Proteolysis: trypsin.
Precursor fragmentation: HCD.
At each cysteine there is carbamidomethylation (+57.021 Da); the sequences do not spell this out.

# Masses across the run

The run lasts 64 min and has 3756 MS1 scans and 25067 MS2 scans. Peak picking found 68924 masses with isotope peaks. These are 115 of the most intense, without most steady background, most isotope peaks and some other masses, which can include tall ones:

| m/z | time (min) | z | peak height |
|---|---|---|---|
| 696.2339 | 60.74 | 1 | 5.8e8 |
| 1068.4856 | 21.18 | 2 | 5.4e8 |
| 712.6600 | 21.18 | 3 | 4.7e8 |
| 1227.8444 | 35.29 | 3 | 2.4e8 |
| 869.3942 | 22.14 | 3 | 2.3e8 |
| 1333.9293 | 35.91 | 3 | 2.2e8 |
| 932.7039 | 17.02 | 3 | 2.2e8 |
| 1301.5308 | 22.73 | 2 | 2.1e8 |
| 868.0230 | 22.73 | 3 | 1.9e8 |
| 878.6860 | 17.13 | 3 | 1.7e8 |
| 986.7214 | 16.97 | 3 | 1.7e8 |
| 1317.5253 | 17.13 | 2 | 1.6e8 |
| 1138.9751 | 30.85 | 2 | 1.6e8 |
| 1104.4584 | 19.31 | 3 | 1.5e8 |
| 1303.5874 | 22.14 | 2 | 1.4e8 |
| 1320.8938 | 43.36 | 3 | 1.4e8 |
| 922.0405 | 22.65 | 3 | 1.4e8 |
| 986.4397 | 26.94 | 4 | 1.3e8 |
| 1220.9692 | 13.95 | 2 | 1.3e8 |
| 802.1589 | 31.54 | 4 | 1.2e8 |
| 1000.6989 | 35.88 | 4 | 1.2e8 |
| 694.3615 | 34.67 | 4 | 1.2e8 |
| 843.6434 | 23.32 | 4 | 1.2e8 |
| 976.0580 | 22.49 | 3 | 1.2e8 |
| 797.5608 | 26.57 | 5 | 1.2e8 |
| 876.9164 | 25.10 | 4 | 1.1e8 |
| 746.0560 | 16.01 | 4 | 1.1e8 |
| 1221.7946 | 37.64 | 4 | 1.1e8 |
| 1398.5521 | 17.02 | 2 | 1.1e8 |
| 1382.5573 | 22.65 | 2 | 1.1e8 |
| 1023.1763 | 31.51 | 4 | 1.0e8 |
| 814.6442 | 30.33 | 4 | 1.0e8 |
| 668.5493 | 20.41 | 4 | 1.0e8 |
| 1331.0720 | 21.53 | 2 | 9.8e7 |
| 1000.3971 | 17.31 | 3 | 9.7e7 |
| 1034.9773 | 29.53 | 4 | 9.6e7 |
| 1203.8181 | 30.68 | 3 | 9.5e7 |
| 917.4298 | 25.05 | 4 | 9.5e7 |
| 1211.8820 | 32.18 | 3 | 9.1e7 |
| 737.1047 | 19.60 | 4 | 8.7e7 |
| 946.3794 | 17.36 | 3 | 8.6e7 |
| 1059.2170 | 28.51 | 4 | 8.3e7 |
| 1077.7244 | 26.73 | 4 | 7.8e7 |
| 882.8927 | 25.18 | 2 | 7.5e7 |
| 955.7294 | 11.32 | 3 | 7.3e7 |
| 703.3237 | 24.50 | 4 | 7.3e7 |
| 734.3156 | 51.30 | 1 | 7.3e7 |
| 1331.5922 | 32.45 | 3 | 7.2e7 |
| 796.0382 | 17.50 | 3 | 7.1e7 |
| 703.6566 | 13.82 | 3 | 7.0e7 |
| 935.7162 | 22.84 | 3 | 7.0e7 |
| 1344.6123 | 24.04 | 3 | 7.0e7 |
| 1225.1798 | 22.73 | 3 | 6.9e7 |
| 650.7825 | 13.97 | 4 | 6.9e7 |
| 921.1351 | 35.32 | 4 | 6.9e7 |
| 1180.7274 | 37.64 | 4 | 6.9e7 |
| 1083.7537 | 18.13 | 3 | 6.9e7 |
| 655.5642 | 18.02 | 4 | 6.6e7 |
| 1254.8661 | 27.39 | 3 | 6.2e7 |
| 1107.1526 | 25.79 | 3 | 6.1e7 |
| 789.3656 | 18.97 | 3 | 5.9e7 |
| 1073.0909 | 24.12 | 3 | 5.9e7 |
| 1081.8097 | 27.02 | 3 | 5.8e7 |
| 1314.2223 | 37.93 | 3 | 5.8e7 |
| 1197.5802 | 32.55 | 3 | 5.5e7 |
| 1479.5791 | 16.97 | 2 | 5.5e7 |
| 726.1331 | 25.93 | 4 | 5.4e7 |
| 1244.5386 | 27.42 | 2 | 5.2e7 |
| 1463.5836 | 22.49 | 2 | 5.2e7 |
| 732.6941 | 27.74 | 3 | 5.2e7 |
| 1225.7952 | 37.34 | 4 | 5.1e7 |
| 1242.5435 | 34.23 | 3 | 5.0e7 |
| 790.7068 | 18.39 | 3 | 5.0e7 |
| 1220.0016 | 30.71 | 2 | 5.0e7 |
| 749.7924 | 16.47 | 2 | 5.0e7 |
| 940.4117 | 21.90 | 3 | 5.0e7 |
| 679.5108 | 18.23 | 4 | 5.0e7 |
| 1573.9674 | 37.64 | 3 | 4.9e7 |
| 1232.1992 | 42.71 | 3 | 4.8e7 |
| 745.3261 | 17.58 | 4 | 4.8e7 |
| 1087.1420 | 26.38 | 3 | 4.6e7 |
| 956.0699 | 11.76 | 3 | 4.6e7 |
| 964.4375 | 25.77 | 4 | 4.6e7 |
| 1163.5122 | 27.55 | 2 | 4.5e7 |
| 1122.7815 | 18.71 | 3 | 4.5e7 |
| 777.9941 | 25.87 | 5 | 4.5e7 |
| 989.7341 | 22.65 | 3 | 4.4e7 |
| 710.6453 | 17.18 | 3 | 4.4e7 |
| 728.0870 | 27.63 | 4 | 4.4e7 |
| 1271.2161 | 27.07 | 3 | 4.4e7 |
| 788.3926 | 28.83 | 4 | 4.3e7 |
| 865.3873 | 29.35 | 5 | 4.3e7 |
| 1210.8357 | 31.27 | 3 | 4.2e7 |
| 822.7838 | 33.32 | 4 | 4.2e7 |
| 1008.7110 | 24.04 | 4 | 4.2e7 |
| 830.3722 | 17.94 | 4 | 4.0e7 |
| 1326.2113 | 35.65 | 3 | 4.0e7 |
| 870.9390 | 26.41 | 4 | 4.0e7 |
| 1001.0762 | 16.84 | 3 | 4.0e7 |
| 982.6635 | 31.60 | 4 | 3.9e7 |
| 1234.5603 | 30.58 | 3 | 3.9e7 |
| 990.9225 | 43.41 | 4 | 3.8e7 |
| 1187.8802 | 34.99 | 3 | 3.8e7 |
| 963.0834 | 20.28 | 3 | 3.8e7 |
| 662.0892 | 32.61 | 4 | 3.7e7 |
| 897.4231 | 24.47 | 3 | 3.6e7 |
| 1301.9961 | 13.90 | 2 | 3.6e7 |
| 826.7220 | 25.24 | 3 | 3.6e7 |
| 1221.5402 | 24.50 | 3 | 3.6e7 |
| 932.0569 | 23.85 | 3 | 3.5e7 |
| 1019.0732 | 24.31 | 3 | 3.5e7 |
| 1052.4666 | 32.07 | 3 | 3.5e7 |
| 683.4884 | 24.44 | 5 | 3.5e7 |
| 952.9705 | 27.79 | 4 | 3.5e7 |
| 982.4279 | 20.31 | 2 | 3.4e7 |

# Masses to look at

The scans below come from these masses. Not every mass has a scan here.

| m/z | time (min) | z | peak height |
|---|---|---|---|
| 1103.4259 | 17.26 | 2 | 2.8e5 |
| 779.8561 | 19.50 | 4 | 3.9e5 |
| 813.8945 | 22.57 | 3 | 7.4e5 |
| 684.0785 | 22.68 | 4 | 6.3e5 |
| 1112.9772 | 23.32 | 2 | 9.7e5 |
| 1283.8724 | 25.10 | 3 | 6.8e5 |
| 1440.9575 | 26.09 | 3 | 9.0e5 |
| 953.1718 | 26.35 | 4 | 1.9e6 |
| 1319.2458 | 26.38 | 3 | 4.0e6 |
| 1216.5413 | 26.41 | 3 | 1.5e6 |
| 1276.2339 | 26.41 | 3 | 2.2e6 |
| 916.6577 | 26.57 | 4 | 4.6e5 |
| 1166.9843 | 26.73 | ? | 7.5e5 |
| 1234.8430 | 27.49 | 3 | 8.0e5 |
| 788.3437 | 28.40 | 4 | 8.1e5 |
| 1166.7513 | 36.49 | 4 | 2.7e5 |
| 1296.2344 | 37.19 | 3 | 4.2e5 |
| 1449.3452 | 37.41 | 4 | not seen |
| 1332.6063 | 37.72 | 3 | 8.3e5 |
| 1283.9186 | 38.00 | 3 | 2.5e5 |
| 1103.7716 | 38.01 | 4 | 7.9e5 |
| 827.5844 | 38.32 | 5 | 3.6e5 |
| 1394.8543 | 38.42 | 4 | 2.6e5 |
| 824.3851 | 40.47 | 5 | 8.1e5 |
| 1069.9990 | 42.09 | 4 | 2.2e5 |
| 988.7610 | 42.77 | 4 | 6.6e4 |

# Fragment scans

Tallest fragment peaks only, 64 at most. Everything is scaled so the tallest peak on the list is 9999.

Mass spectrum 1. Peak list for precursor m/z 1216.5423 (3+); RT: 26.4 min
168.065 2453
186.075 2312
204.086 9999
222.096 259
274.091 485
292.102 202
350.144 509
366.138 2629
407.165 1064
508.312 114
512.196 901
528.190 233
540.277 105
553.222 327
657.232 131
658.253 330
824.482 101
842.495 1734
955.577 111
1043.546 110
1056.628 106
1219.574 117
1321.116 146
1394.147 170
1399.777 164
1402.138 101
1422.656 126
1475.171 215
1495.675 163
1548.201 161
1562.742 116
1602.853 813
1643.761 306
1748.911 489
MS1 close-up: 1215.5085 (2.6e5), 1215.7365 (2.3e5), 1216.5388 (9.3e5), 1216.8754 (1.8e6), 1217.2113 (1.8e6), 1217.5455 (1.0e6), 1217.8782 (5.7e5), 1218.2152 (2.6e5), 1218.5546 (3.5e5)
Peptide: ASNATLPPITVTSK plus an N-glycan near 2247 Da; its composition is open, taking the precursor as the M+1 isotope peak
Confidence: probable, 90%
Also possible: none
Marked peaks: 842.495: y8 | 955.577: y9 | 1056.628: y10 | 824.482: y8-H2O | 540.277: b6-H2O | 168.065: oxonium HexNAc-2H2O | 186.075: oxonium HexNAc-H2O | 204.086: oxonium HexNAc | 274.091: oxonium NeuAc-H2O | 292.102: oxonium NeuAc | 366.138: oxonium HexHexNAc | 512.196: oxonium HexHexNAcFuc | 528.190: oxonium Hex2HexNAc | 657.232: oxonium HexHexNAcNeuAc | 1399.777: Y0 | 1602.853: Y1 | 1748.911: Y1+Fuc | 508.312: internal-PPITV

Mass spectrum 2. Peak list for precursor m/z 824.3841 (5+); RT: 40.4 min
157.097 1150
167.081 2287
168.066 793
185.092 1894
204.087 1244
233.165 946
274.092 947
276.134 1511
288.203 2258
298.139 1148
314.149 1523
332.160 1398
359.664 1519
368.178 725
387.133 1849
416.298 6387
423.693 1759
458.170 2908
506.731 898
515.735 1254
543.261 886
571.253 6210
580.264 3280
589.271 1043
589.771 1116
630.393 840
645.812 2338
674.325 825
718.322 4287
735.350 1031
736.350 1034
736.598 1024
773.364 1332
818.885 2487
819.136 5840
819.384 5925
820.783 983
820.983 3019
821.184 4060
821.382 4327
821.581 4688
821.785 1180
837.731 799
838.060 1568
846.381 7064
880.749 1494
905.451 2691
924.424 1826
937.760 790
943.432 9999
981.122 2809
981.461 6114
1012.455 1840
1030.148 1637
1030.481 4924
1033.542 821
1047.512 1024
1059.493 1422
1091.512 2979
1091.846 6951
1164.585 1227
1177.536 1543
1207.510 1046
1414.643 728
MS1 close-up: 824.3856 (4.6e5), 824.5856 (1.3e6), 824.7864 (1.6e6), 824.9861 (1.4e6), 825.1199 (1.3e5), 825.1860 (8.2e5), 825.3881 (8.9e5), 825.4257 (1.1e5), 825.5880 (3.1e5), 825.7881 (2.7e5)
Peptide: CPEALFQPSFLGMESCGIHETTFNSIMKCDVDIRK
Confidence: probable, 95%
Also possible: none
Marked peaks: 416.298: y3 | 630.393: y5 | 905.451: y7 | 1033.542: y8 | 1164.585: y9 | 1047.512: y17++ | 837.731: y21+++ | 880.749: y22+++ | 924.424: y23+++ | 1414.643: y24++ | 981.122: y25+++ | 1030.148: y26+++ | 1091.512: y28+++ | 387.133: b3 | 458.170: b4 | 571.253: b5 | 718.322: b6 | 846.381: b7 | 943.432: b8 | 1177.536: b10 | 1012.455: b9-H2O | 543.261: a5 | 820.783: precursor-H2O^5 | 820.983: precursor-NH3^5 | 157.097: internal-PS-CO | 167.081: internal-PS-H2O | 185.092: internal-PS | 276.134: internal-FQ | 298.139: internal-PEA | 314.149: internal-PSF-H2O | 332.160: internal-PSF | 821.184: precursor-NH3^5 13C | 821.382: precursor-NH3^5 13C2 | 821.581: precursor-NH3^5 13C3 | 838.060: y21+++ 13C | 981.461: y25+++ 13C | 1030.481: y26+++ 13C | 1091.846: y28+++ 13C

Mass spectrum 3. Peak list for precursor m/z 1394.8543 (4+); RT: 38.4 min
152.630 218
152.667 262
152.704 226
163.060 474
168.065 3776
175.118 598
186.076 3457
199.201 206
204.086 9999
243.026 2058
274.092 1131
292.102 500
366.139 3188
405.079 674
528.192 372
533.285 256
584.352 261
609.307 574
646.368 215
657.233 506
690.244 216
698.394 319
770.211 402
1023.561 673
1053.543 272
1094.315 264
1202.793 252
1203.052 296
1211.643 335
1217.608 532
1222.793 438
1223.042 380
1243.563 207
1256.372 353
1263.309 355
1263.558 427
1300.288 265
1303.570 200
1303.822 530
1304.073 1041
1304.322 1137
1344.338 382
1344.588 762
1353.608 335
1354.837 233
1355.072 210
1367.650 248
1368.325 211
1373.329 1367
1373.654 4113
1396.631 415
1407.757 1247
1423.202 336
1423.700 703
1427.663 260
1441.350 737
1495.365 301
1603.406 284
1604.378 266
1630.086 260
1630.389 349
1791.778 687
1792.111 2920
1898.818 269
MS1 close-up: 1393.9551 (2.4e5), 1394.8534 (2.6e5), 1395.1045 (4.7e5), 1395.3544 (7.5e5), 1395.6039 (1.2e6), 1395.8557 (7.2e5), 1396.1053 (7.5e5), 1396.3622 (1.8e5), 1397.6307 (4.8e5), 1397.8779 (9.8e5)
Peptide: no confident match

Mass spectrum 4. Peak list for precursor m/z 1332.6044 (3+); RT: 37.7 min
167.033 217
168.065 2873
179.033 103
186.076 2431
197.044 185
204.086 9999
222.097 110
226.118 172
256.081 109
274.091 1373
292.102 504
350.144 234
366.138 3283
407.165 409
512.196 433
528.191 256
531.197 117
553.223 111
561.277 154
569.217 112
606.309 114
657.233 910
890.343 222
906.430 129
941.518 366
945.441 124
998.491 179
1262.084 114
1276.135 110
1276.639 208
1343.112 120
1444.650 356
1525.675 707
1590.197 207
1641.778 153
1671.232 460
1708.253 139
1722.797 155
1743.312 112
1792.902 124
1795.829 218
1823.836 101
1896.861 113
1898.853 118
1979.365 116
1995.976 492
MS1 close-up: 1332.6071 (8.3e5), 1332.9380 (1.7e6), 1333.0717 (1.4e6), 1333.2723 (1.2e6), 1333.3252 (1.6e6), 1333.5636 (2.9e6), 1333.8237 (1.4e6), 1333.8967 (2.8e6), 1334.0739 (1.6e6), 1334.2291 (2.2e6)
Peptide: no peptide assigned

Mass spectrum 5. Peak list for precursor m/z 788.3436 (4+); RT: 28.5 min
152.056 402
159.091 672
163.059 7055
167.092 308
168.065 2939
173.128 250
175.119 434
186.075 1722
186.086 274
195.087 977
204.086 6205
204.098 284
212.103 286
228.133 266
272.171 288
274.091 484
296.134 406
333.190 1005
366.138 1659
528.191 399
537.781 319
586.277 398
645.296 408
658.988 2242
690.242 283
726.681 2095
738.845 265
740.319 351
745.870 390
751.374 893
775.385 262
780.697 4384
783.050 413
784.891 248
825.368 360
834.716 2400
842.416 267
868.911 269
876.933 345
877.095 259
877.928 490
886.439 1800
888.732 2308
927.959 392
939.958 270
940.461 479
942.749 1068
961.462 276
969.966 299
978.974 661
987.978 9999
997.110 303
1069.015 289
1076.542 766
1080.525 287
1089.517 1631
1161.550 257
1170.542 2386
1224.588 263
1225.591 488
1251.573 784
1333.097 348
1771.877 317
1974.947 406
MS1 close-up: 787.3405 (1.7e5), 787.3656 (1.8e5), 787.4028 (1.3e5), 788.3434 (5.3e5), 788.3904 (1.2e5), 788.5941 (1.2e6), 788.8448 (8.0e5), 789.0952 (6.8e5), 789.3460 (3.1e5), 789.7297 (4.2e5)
Peptide: GHTN[Glycan:HexNAc2Hex6]GTKPLDGFDVWK
Confidence: probable, 90%
Also possible: none
Marked peaks: 333.190: y2 | 751.374: y6 | 1076.542: y9 | 195.087: b2 | 296.134: b3 | 1225.591: b12 | 775.385: b8-H2O | 167.092: a2 | 168.065: oxonium HexNAc-2H2O | 186.075: oxonium HexNAc-H2O | 204.086: oxonium HexNAc | 366.138: oxonium HexHexNAc | 528.191: oxonium Hex2HexNAc | 658.988: Y1+++ | 726.681: Y2+++ | 780.697: Y3+++ | 834.716: Y4+++ | 886.439: Y0++ | 888.732: Y5+++ | 987.978: Y1++ | 1089.517: Y2++ | 1170.542: Y3++ | 1251.573: Y4++ | 1771.877: Y0 | 1974.947: Y1 | 159.091: Imm-W

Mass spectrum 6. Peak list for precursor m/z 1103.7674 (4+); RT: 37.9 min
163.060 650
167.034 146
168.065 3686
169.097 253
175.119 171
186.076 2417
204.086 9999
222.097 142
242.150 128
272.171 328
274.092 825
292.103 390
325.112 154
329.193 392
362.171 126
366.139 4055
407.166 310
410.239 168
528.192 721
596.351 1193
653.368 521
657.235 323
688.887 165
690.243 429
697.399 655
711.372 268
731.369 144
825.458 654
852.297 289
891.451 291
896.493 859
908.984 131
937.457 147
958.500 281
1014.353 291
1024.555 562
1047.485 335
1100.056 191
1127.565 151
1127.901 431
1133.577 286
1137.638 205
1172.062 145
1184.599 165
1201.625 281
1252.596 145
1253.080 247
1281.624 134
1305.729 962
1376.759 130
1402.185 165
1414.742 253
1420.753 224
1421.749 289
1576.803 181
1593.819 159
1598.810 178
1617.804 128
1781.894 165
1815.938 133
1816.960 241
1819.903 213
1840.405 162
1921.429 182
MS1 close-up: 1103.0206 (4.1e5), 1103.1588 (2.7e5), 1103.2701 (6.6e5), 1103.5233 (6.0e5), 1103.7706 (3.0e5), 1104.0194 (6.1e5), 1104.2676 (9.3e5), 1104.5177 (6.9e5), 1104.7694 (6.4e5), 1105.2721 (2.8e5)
Peptide: no peptide assigned

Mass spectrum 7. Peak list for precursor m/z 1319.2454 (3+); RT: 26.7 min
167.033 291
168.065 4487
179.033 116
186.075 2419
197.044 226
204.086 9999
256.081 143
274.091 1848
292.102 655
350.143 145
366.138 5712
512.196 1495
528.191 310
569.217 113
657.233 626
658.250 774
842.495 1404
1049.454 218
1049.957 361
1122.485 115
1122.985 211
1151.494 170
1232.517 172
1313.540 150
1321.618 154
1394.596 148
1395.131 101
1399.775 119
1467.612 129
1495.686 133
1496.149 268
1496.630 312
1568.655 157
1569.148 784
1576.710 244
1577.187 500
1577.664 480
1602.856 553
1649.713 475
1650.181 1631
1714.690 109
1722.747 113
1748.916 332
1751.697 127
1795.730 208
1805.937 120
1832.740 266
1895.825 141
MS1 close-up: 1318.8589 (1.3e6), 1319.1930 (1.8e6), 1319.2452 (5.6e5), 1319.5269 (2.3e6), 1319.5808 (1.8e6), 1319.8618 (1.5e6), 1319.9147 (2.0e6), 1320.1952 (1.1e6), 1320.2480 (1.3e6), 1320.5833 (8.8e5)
Peptide: unknown

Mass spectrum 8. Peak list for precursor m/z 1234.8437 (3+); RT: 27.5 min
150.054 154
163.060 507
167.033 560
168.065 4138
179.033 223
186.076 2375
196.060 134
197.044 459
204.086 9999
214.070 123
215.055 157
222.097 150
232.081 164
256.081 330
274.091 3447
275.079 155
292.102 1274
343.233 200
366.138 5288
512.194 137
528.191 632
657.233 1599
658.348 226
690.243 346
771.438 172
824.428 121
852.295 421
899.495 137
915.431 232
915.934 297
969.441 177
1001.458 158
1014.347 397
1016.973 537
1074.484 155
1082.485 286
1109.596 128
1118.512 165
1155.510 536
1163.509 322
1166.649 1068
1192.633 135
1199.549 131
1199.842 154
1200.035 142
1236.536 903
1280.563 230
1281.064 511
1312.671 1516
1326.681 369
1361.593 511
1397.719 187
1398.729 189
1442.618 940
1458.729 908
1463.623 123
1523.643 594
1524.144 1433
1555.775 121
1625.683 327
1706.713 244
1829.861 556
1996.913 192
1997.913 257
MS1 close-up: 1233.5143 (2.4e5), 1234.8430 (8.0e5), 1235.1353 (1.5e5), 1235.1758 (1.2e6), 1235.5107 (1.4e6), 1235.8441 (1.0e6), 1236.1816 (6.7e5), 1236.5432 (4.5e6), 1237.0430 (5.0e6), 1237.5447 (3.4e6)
Peptide: NCSAACPGLQLSNNPVK, glycosylated (about 1873 Da of glycan, composition uncertain)
Confidence: probable, 90%
Also possible: none
Marked peaks: 343.233: y3 | 658.348: y6 | 771.438: y7 | 899.495: y8 | 1166.649: y11 | 1326.681: y12 | 1397.719: y13 | 1555.775: y15 | 275.079: b2 | 168.065: oxonium HexNAc-2H2O | 186.076: oxonium HexNAc-H2O | 204.086: oxonium HexNAc | 274.091: oxonium NeuAc-H2O | 292.102: oxonium NeuAc | 366.138: oxonium HexHexNAc | 528.191: oxonium Hex2HexNAc | 657.233: oxonium HexHexNAcNeuAc | 915.431: Y0++ | 1016.973: Y1++ | 1118.512: Y2++ | 1199.549: Y3++ | 1280.563: Y4++ | 1361.593: Y5++ | 1829.861: Y0 | 915.934: Y0++ 13C | 1281.064: Y4++ 13C | 1398.729: y13 13C

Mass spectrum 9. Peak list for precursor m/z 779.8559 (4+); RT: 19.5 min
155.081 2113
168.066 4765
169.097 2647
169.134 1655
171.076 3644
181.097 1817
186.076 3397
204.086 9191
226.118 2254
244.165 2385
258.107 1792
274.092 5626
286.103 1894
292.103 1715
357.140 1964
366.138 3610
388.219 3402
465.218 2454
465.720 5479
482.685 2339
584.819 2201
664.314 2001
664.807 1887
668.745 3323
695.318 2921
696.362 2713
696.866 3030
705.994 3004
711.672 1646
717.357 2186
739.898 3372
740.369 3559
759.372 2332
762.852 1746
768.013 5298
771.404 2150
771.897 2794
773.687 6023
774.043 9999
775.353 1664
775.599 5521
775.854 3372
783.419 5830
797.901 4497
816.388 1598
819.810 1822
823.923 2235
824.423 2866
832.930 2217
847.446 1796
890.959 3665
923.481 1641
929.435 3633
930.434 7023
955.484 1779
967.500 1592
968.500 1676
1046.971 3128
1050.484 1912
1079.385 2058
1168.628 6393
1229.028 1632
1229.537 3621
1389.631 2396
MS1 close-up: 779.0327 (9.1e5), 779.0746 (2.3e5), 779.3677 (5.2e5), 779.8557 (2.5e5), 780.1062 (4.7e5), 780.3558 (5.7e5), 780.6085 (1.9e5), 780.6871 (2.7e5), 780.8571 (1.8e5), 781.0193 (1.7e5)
Peptide: REEM[Oxidation]GCNADQESQSGPGVPQTQGGEVKPK
Confidence: probable, 90%
Also possible: none
Marked peaks: 244.165: y2 | 1168.628: y11 | 584.819: y11++ | 739.898: y15++ | 783.419: y16++ | 847.446: y17++ | 890.959: y18++ | 955.484: y19++ | 482.685: b8++ | 1079.385: b9 | 668.745: b11++ | 819.810: b14++ | 775.353: precursor-H2O++++ | 775.599: precursor-NH3++++ | 775.854: precursor-NH3++++ 13C

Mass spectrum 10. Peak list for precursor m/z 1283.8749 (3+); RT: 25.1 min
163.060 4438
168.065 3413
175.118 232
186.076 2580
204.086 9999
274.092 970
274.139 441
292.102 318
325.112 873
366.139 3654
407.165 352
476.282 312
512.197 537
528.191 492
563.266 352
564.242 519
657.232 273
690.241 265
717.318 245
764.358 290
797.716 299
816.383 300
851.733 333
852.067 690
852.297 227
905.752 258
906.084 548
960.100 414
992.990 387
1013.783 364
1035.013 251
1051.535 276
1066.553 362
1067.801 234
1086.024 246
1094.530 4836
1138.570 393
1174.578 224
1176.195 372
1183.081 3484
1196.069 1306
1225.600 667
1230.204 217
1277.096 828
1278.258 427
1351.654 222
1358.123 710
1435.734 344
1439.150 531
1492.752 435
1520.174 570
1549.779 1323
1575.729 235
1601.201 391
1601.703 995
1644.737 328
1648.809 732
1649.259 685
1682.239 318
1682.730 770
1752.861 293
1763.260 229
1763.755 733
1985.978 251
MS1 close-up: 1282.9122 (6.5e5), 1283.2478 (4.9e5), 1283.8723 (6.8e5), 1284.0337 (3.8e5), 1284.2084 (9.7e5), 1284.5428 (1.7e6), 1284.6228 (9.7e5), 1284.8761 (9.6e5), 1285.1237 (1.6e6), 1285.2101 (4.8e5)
Peptide: unassigned

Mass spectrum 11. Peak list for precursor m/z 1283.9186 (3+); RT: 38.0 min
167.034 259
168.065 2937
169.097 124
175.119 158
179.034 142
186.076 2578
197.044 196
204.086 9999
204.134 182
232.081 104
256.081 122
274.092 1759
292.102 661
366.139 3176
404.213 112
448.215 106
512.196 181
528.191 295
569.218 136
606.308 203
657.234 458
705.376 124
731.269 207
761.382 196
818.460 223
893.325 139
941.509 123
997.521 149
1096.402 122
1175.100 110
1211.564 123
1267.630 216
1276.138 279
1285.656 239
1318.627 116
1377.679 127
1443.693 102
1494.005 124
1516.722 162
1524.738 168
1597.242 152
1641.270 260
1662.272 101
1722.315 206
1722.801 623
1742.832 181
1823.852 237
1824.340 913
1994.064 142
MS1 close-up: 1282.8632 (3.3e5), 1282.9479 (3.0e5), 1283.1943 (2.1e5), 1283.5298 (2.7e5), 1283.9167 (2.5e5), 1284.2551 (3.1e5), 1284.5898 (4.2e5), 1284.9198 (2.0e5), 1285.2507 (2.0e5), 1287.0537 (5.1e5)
Peptide: no confident match

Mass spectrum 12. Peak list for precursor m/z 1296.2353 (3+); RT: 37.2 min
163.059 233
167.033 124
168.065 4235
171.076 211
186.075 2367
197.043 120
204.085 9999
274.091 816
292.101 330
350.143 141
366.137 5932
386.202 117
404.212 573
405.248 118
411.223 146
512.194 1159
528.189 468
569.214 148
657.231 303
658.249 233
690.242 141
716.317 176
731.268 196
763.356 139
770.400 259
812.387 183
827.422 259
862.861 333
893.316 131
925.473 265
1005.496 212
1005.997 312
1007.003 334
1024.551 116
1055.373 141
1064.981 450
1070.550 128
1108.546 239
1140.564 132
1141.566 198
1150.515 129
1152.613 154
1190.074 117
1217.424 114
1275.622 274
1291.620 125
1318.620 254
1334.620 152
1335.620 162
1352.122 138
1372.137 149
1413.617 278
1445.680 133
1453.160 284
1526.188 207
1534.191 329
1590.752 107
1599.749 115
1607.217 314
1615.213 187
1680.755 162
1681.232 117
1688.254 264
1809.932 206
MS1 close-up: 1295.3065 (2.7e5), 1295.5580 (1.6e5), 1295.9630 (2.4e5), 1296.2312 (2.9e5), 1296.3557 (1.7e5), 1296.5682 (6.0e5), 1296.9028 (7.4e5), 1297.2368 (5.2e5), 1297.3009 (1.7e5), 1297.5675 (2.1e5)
Peptide: LNDTTLQVLNTWYTK with an N-glycan of about 2077 Da, composition not settled
Confidence: probable, 90%
Also possible: none
Marked peaks: 411.223: y3 | 812.387: y6 | 925.473: y7 | 1024.551: y8 | 1152.613: y9 | 168.065: oxonium HexNAc-2H2O | 186.075: oxonium HexNAc-H2O | 204.085: oxonium HexNAc | 366.137: oxonium HexHexNAc | 512.194: oxonium HexHexNAcFuc | 528.189: oxonium Hex2HexNAc | 1007.003: Y1++ | 1108.546: Y2++ | 1809.932: Y0

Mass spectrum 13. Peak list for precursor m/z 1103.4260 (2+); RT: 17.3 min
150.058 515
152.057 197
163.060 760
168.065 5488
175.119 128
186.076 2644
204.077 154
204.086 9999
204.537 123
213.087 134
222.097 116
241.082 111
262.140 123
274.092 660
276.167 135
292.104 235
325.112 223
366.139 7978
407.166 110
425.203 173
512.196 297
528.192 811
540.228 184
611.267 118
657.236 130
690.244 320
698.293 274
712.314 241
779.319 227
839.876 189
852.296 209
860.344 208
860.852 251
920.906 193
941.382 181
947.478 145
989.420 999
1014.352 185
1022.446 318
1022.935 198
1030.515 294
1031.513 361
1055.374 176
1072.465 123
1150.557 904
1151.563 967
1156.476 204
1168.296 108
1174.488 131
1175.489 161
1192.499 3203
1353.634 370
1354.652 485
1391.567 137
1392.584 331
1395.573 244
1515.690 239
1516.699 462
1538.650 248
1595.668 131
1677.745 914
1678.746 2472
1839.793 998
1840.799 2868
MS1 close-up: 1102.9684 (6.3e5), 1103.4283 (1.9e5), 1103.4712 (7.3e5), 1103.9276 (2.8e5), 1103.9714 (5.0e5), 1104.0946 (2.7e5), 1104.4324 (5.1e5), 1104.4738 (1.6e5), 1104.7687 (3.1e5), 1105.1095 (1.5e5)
Peptide: NYTADYDK carrying about 1216 Da of N-glycan of unsettled composition
Confidence: probable, 90%
Also possible: none
Marked peaks: 262.140: y2 | 425.203: y3 | 540.228: y4 | 611.267: y5 | 712.314: y6 | 168.065: oxonium HexNAc-2H2O | 186.076: oxonium HexNAc-H2O | 204.086: oxonium HexNAc | 366.139: oxonium HexHexNAc | 528.192: oxonium Hex2HexNAc | 698.293: Y2++ | 779.319: Y3++ | 860.344: Y4++ | 989.420: Y0 | 1192.499: Y1 | 1395.573: Y2 | 860.852: Y4++ 13C

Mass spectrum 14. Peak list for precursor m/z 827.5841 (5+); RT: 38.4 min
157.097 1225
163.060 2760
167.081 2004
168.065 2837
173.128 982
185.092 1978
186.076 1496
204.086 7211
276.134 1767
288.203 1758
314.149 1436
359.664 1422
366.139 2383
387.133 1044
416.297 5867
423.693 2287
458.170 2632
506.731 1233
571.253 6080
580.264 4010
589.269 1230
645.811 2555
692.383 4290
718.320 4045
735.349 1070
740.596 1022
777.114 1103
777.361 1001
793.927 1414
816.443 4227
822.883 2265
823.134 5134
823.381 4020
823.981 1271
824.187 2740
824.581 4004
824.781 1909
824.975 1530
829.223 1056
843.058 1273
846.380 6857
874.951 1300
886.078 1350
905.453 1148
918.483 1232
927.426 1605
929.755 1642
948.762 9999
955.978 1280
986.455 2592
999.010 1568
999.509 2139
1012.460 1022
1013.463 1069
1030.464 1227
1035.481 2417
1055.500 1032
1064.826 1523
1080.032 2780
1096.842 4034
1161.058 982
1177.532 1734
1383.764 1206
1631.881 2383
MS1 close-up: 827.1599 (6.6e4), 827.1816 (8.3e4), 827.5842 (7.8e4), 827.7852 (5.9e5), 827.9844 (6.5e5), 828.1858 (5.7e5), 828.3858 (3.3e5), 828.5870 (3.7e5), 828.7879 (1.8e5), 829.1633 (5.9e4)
Against scan 2, this peptide measures about 16.00 Da heavier. Recurring here: scan 2's b3, b4, b5, b6, b7, b10, y3 and y7. Shifted by that mass, divided by the ion's charge: scan 2's y17++ to 1055.500, y21+++ to 843.058, y22+++ to 886.078, y23+++ to 929.755, y25+++ to 986.455.
Peptide: CPEALFQPSFLGMESCGIHETTFNSIM[Oxidation]KCDVDIRK
Confidence: favoured, 80%
Also possible: CPEALFQPSFLGM[Oxidation]ESCGIHETTFNSIMKCDVDIRK - outside chance, 5%
Marked peaks for the leading candidate: 416.297: y3 | 905.453: y7 | 1055.500: y17++ | 843.058: y21+++ | 886.078: y22+++ | 929.755: y23+++ | 948.762: y24+++ | 986.455: y25+++ | 1035.481: y26+++ | 1096.842: y28+++ | 387.133: b3 | 458.170: b4 | 571.253: b5 | 718.320: b6 | 846.380: b7 | 1030.464: b9 | 1177.532: b10 | 1012.460: b9-H2O | 823.981: precursor-H2O^5 | 824.187: precursor-H2O^5 13C | 1013.463: b9-H2O 13C

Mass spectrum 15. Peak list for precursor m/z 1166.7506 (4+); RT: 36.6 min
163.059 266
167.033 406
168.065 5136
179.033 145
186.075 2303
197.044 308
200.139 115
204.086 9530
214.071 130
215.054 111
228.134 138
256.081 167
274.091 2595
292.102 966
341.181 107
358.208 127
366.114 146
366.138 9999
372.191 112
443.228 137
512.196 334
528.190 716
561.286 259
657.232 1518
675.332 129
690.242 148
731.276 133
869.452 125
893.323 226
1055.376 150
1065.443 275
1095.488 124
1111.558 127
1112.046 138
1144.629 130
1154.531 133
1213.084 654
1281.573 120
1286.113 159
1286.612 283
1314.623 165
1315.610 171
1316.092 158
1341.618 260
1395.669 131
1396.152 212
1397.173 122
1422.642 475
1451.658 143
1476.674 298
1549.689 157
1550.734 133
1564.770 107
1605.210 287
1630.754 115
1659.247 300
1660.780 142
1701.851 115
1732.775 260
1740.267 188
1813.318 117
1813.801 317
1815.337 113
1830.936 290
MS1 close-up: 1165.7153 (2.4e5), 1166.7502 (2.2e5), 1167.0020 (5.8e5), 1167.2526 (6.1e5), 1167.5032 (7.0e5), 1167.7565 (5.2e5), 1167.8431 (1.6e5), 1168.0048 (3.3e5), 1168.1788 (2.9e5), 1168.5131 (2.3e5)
Peptide: VMYTTQGGGEAWGISVLNPNK with an N-glycan of about 2442 Da, composition not settled
Confidence: probable, 90%
Also possible: none
Marked peaks: 358.208: y3 | 1095.488: b11 | 1281.573: b12 | 1451.658: b14 | 341.181: y3-NH3 | 168.065: oxonium HexNAc-2H2O | 186.075: oxonium HexNAc-H2O | 204.086: oxonium HexNAc | 366.138: oxonium HexHexNAc | 512.196: oxonium HexHexNAcFuc | 528.190: oxonium Hex2HexNAc | 1111.558: Y0++ | 1213.084: Y1++ | 1286.113: Y1+Fuc++ | 1314.623: Y2++ | 1395.669: Y3++ | 1476.674: Y4++ | 200.139: internal-LN-CO | 228.134: internal-LN | 1286.612: Y1+Fuc++ 13C

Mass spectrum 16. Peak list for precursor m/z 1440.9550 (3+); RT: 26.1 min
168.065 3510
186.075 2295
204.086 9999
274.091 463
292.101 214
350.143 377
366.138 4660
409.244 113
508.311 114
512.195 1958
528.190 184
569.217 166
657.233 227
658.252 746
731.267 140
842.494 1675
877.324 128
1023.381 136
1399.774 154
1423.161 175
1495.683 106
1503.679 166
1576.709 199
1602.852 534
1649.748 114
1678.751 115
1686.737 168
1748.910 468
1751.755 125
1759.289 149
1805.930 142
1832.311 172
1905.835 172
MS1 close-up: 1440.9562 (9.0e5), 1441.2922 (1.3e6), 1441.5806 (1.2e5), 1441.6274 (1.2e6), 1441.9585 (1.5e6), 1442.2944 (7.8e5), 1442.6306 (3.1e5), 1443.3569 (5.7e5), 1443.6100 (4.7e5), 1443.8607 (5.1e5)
Peptide: not identified

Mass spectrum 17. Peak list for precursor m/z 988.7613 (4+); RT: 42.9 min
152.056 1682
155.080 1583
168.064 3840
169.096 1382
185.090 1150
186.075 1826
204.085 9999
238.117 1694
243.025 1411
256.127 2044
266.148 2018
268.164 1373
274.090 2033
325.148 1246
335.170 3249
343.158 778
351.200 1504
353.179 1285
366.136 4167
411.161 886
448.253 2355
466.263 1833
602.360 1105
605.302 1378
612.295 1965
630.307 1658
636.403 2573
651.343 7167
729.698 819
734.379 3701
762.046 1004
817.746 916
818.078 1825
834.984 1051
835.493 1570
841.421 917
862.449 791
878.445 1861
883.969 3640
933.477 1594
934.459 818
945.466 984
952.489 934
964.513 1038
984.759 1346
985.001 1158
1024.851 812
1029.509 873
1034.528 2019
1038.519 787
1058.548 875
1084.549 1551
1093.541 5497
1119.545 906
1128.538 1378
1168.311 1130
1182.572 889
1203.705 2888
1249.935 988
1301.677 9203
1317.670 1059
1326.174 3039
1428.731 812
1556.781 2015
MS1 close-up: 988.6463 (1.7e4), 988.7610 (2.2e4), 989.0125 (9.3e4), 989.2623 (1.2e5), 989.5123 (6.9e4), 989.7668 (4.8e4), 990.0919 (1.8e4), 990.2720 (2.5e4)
Peptide: SPASSSLPAFLPTTHSPPGPQQPPASLPGLTAQPLLS[Phospho]PK
Confidence: favoured, 80%
Also possible: other - outside chance, 20%
Marked peaks: 411.161: y3 | 734.379: y6 | 862.449: y7 | 933.477: y8 | 1034.528: y9 | 1301.677: y12 | 651.343: y12++ | 883.969: y17++ | 185.090: b2 | 256.127: b3 | 343.158: b4 | 630.307: b7 | 945.466: b10 | 1058.548: b11 | 1029.509: b21++ | 1093.541: b22++ | 1326.174: b27++ | 636.403: y6-H3PO4 | 835.493: y8-H3PO4 | 1203.705: y12-H3PO4 | 602.360: y12-H3PO4++ | 834.984: y17-H3PO4++ | 238.117: b3-H2O | 325.148: b4-H2O | 612.295: b7-H2O | 1084.549: b22-H2O++ | 1317.670: b27-NH3++ | 155.080: internal-PG | 169.096: internal-PA | 266.148: internal-PPA | 268.164: internal-LPG | 353.179: internal-PPAS | 466.263: internal-PPASL | 605.302: internal-PPGPQQ

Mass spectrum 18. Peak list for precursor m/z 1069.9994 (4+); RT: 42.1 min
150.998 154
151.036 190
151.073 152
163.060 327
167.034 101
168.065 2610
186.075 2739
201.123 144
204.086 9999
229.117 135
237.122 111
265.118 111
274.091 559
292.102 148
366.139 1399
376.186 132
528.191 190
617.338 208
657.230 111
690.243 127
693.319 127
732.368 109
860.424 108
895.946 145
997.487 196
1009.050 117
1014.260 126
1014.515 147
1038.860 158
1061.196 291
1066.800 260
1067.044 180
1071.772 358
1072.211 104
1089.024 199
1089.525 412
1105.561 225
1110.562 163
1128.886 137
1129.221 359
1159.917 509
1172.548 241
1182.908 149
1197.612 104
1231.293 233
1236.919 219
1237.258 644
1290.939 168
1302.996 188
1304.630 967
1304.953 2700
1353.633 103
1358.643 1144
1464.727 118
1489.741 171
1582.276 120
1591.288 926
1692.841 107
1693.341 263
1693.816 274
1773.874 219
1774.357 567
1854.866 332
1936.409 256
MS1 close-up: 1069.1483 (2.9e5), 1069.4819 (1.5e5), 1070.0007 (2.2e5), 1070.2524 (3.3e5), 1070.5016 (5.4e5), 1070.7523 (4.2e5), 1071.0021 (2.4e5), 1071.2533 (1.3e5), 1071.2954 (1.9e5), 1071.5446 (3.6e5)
Peptide: EEQYNSTYRVVSVLTVLHQDWLNGK with an N-glycan of about 1298 Da, composition not settled
Confidence: probable, 90%
Also possible: none
Marked peaks: 617.338: y5 | 732.368: y6 | 860.424: y7 | 997.487: y8 | 1110.562: y9 | 168.065: oxonium HexNAc-2H2O | 186.075: oxonium HexNAc-H2O | 204.086: oxonium HexNAc | 366.139: oxonium HexHexNAc | 528.191: oxonium Hex2HexNAc | 1061.196: Y1+++ | 1128.886: Y2+++ | 1182.908: Y3+++ | 1236.919: Y4+++ | 1290.939: Y5+++ | 1489.741: Y0++ | 1591.288: Y1++ | 1692.841: Y2++ | 1773.874: Y3++ | 1854.866: Y4++ | 201.123: internal-TV | 237.122: internal-TY-CO | 265.118: internal-TY | 1129.221: Y2+++ 13C | 1237.258: Y4+++ 13C | 1693.341: Y2++ 13C

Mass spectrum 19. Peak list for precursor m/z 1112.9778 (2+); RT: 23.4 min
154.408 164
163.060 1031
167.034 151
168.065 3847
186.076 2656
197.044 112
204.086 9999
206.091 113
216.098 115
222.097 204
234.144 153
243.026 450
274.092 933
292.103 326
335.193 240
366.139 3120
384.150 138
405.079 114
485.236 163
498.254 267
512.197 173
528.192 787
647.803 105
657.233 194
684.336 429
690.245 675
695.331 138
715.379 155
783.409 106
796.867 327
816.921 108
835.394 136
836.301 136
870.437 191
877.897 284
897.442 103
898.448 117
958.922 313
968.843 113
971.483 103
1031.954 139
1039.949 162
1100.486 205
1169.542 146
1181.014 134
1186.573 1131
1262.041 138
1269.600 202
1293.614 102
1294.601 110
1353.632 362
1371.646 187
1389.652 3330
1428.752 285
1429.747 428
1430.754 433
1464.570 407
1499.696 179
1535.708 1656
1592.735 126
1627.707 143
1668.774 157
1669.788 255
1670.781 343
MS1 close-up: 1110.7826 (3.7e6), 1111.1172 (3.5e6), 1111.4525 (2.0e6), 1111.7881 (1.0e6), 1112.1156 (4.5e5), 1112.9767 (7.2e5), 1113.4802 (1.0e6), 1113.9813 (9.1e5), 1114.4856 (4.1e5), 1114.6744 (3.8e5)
Peptide: NTTSVWYTSK with an N-glycan of about 1038 Da, composition not settled
Confidence: probable, 90%
Also possible: none
Marked peaks: 234.144: y2 | 335.193: y3 | 498.254: y4 | 684.336: y5 | 783.409: y6 | 870.437: y7 | 971.483: y8 | 216.098: b2 | 485.236: b5-H2O | 168.065: oxonium HexNAc-2H2O | 186.076: oxonium HexNAc-H2O | 204.086: oxonium HexNAc | 366.139: oxonium HexHexNAc | 512.197: oxonium HexHexNAcFuc | 528.192: oxonium Hex2HexNAc | 695.331: Y1++ | 796.867: Y2++ | 877.897: Y3++ | 958.922: Y4++ | 1039.949: Y5++ | 1186.573: Y0 | 1389.652: Y1 | 1535.708: Y1+Fuc | 1592.735: Y2

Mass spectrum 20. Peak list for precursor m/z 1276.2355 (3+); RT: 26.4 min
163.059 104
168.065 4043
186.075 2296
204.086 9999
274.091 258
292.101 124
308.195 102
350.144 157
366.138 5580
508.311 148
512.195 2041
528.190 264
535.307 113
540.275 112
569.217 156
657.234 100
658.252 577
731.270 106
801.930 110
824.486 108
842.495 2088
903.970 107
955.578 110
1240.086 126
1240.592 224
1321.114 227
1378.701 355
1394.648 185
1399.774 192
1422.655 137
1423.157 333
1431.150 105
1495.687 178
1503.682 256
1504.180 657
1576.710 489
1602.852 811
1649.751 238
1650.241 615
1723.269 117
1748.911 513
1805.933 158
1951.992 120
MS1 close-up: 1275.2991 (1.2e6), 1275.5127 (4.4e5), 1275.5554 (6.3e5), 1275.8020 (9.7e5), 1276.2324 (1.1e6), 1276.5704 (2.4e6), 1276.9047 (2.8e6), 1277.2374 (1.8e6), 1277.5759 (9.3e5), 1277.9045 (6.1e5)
Peptide: ASNATLPPITVTSK, glycosylated (about 2426 Da of glycan, composition uncertain), taking the precursor as the M+1 isotope peak
Confidence: probable, 90%
Also possible: none
Marked peaks: 535.307: y5 | 842.495: y8 | 955.578: y9 | 824.486: y8-H2O | 540.275: b6-H2O | 168.065: oxonium HexNAc-2H2O | 186.075: oxonium HexNAc-H2O | 204.086: oxonium HexNAc | 366.138: oxonium HexHexNAc | 512.195: oxonium HexHexNAcFuc | 528.190: oxonium Hex2HexNAc | 801.930: Y1++ | 1399.774: Y0 | 1602.852: Y1 | 1748.911: Y1+Fuc | 1805.933: Y2 | 1951.992: Y2+Fuc | 308.195: internal-LPP | 508.311: internal-PPITV

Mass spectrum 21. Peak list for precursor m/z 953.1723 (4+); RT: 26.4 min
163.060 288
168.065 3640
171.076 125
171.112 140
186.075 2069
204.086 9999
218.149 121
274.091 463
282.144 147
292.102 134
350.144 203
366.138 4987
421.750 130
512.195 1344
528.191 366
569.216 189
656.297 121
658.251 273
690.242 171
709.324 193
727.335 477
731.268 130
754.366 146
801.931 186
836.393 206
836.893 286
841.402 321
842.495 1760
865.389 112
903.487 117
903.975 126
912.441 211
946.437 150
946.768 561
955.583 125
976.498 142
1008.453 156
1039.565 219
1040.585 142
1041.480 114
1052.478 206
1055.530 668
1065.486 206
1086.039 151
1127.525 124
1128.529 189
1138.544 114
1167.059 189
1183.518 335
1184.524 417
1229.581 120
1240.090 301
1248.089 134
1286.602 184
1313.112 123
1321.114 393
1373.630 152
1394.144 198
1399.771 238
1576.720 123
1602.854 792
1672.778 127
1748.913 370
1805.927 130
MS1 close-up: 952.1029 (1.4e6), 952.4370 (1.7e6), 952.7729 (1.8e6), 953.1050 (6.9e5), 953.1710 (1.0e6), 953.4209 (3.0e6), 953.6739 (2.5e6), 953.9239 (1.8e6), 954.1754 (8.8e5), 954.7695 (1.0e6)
Peptide: unassigned

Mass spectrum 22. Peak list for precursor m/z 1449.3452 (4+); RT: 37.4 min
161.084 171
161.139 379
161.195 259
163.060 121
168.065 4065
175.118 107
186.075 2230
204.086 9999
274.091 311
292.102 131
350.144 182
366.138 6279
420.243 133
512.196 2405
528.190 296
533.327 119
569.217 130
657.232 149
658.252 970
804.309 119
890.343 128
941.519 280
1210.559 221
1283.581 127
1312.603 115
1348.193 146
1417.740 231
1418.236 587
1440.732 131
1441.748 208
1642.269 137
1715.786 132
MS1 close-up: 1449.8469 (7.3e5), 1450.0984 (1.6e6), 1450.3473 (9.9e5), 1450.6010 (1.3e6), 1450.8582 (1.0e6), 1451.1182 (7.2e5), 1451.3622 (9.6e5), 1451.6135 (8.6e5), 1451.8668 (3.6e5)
Peptide: no reliable match

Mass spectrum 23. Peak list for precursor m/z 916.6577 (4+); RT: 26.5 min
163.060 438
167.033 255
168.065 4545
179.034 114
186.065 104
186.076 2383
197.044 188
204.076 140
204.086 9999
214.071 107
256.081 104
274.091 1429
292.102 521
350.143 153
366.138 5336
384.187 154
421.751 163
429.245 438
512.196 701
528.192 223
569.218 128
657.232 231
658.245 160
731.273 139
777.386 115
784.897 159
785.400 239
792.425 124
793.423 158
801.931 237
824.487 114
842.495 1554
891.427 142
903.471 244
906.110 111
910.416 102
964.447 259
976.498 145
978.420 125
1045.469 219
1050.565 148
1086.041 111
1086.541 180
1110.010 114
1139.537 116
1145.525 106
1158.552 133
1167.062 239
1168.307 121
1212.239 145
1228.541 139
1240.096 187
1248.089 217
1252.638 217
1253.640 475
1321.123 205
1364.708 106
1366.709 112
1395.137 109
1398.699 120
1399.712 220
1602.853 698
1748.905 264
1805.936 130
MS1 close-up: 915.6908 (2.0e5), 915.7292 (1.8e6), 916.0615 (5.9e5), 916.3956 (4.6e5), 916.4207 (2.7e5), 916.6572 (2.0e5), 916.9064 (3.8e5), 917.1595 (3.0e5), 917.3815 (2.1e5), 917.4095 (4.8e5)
Peptide: unknown

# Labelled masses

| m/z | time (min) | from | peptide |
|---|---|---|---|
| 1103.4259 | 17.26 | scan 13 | NYTADYDK, glycosylated (about 1216 Da of glycan, composition uncertain) |
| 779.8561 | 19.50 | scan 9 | REEM[Oxidation]GCNADQESQSGPGVPQTQGGEVKPK |
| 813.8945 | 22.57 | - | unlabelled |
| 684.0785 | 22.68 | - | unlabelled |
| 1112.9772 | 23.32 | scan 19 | NTTSVWYTSK carrying about 1038 Da of N-glycan of unsettled composition |
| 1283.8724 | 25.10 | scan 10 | unlabelled |
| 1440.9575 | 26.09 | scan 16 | unlabelled |
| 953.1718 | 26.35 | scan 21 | unlabelled |
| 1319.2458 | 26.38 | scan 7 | unlabelled |
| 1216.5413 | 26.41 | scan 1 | ASNATLPPITVTSK carrying about 2247 Da of N-glycan of unsettled composition, taking the precursor as the M+1 isotope peak |
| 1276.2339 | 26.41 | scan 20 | ASNATLPPITVTSK with an N-glycan of about 2426 Da, composition not settled, taking the precursor as the M+1 isotope peak |
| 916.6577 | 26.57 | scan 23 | unlabelled |
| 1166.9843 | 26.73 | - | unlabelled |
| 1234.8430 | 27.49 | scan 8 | NCSAACPGLQLSNNPVK carrying about 1873 Da of N-glycan of unsettled composition |
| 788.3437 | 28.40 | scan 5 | GHTN[Glycan:HexNAc2Hex6]GTKPLDGFDVWK |
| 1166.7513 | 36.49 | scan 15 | VMYTTQGGGEAWGISVLNPNK with an N-glycan of about 2442 Da, composition not settled |
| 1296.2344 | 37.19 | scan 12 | LNDTTLQVLNTWYTK with an N-glycan of about 2077 Da, composition not settled |
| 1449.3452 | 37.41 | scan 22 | unlabelled |
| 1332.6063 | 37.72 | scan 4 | unlabelled |
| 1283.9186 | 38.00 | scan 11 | unlabelled |
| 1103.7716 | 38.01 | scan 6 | unlabelled |
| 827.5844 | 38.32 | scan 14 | CPEALFQPSFLGMESCGIHETTFNSIM[Oxidation]KCDVDIRK (site uncertain) |
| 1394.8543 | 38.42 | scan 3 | unlabelled |
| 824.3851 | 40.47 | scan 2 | CPEALFQPSFLGMESCGIHETTFNSIMKCDVDIRK |
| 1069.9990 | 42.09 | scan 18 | EEQYNSTYRVVSVLTVLHQDWLNGK with an N-glycan of about 1298 Da, composition not settled |
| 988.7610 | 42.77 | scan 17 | SPASSSLPAFLPTTHSPPGPQQPPASLPGLTAQPLLS[Phospho]PK (uncertain) |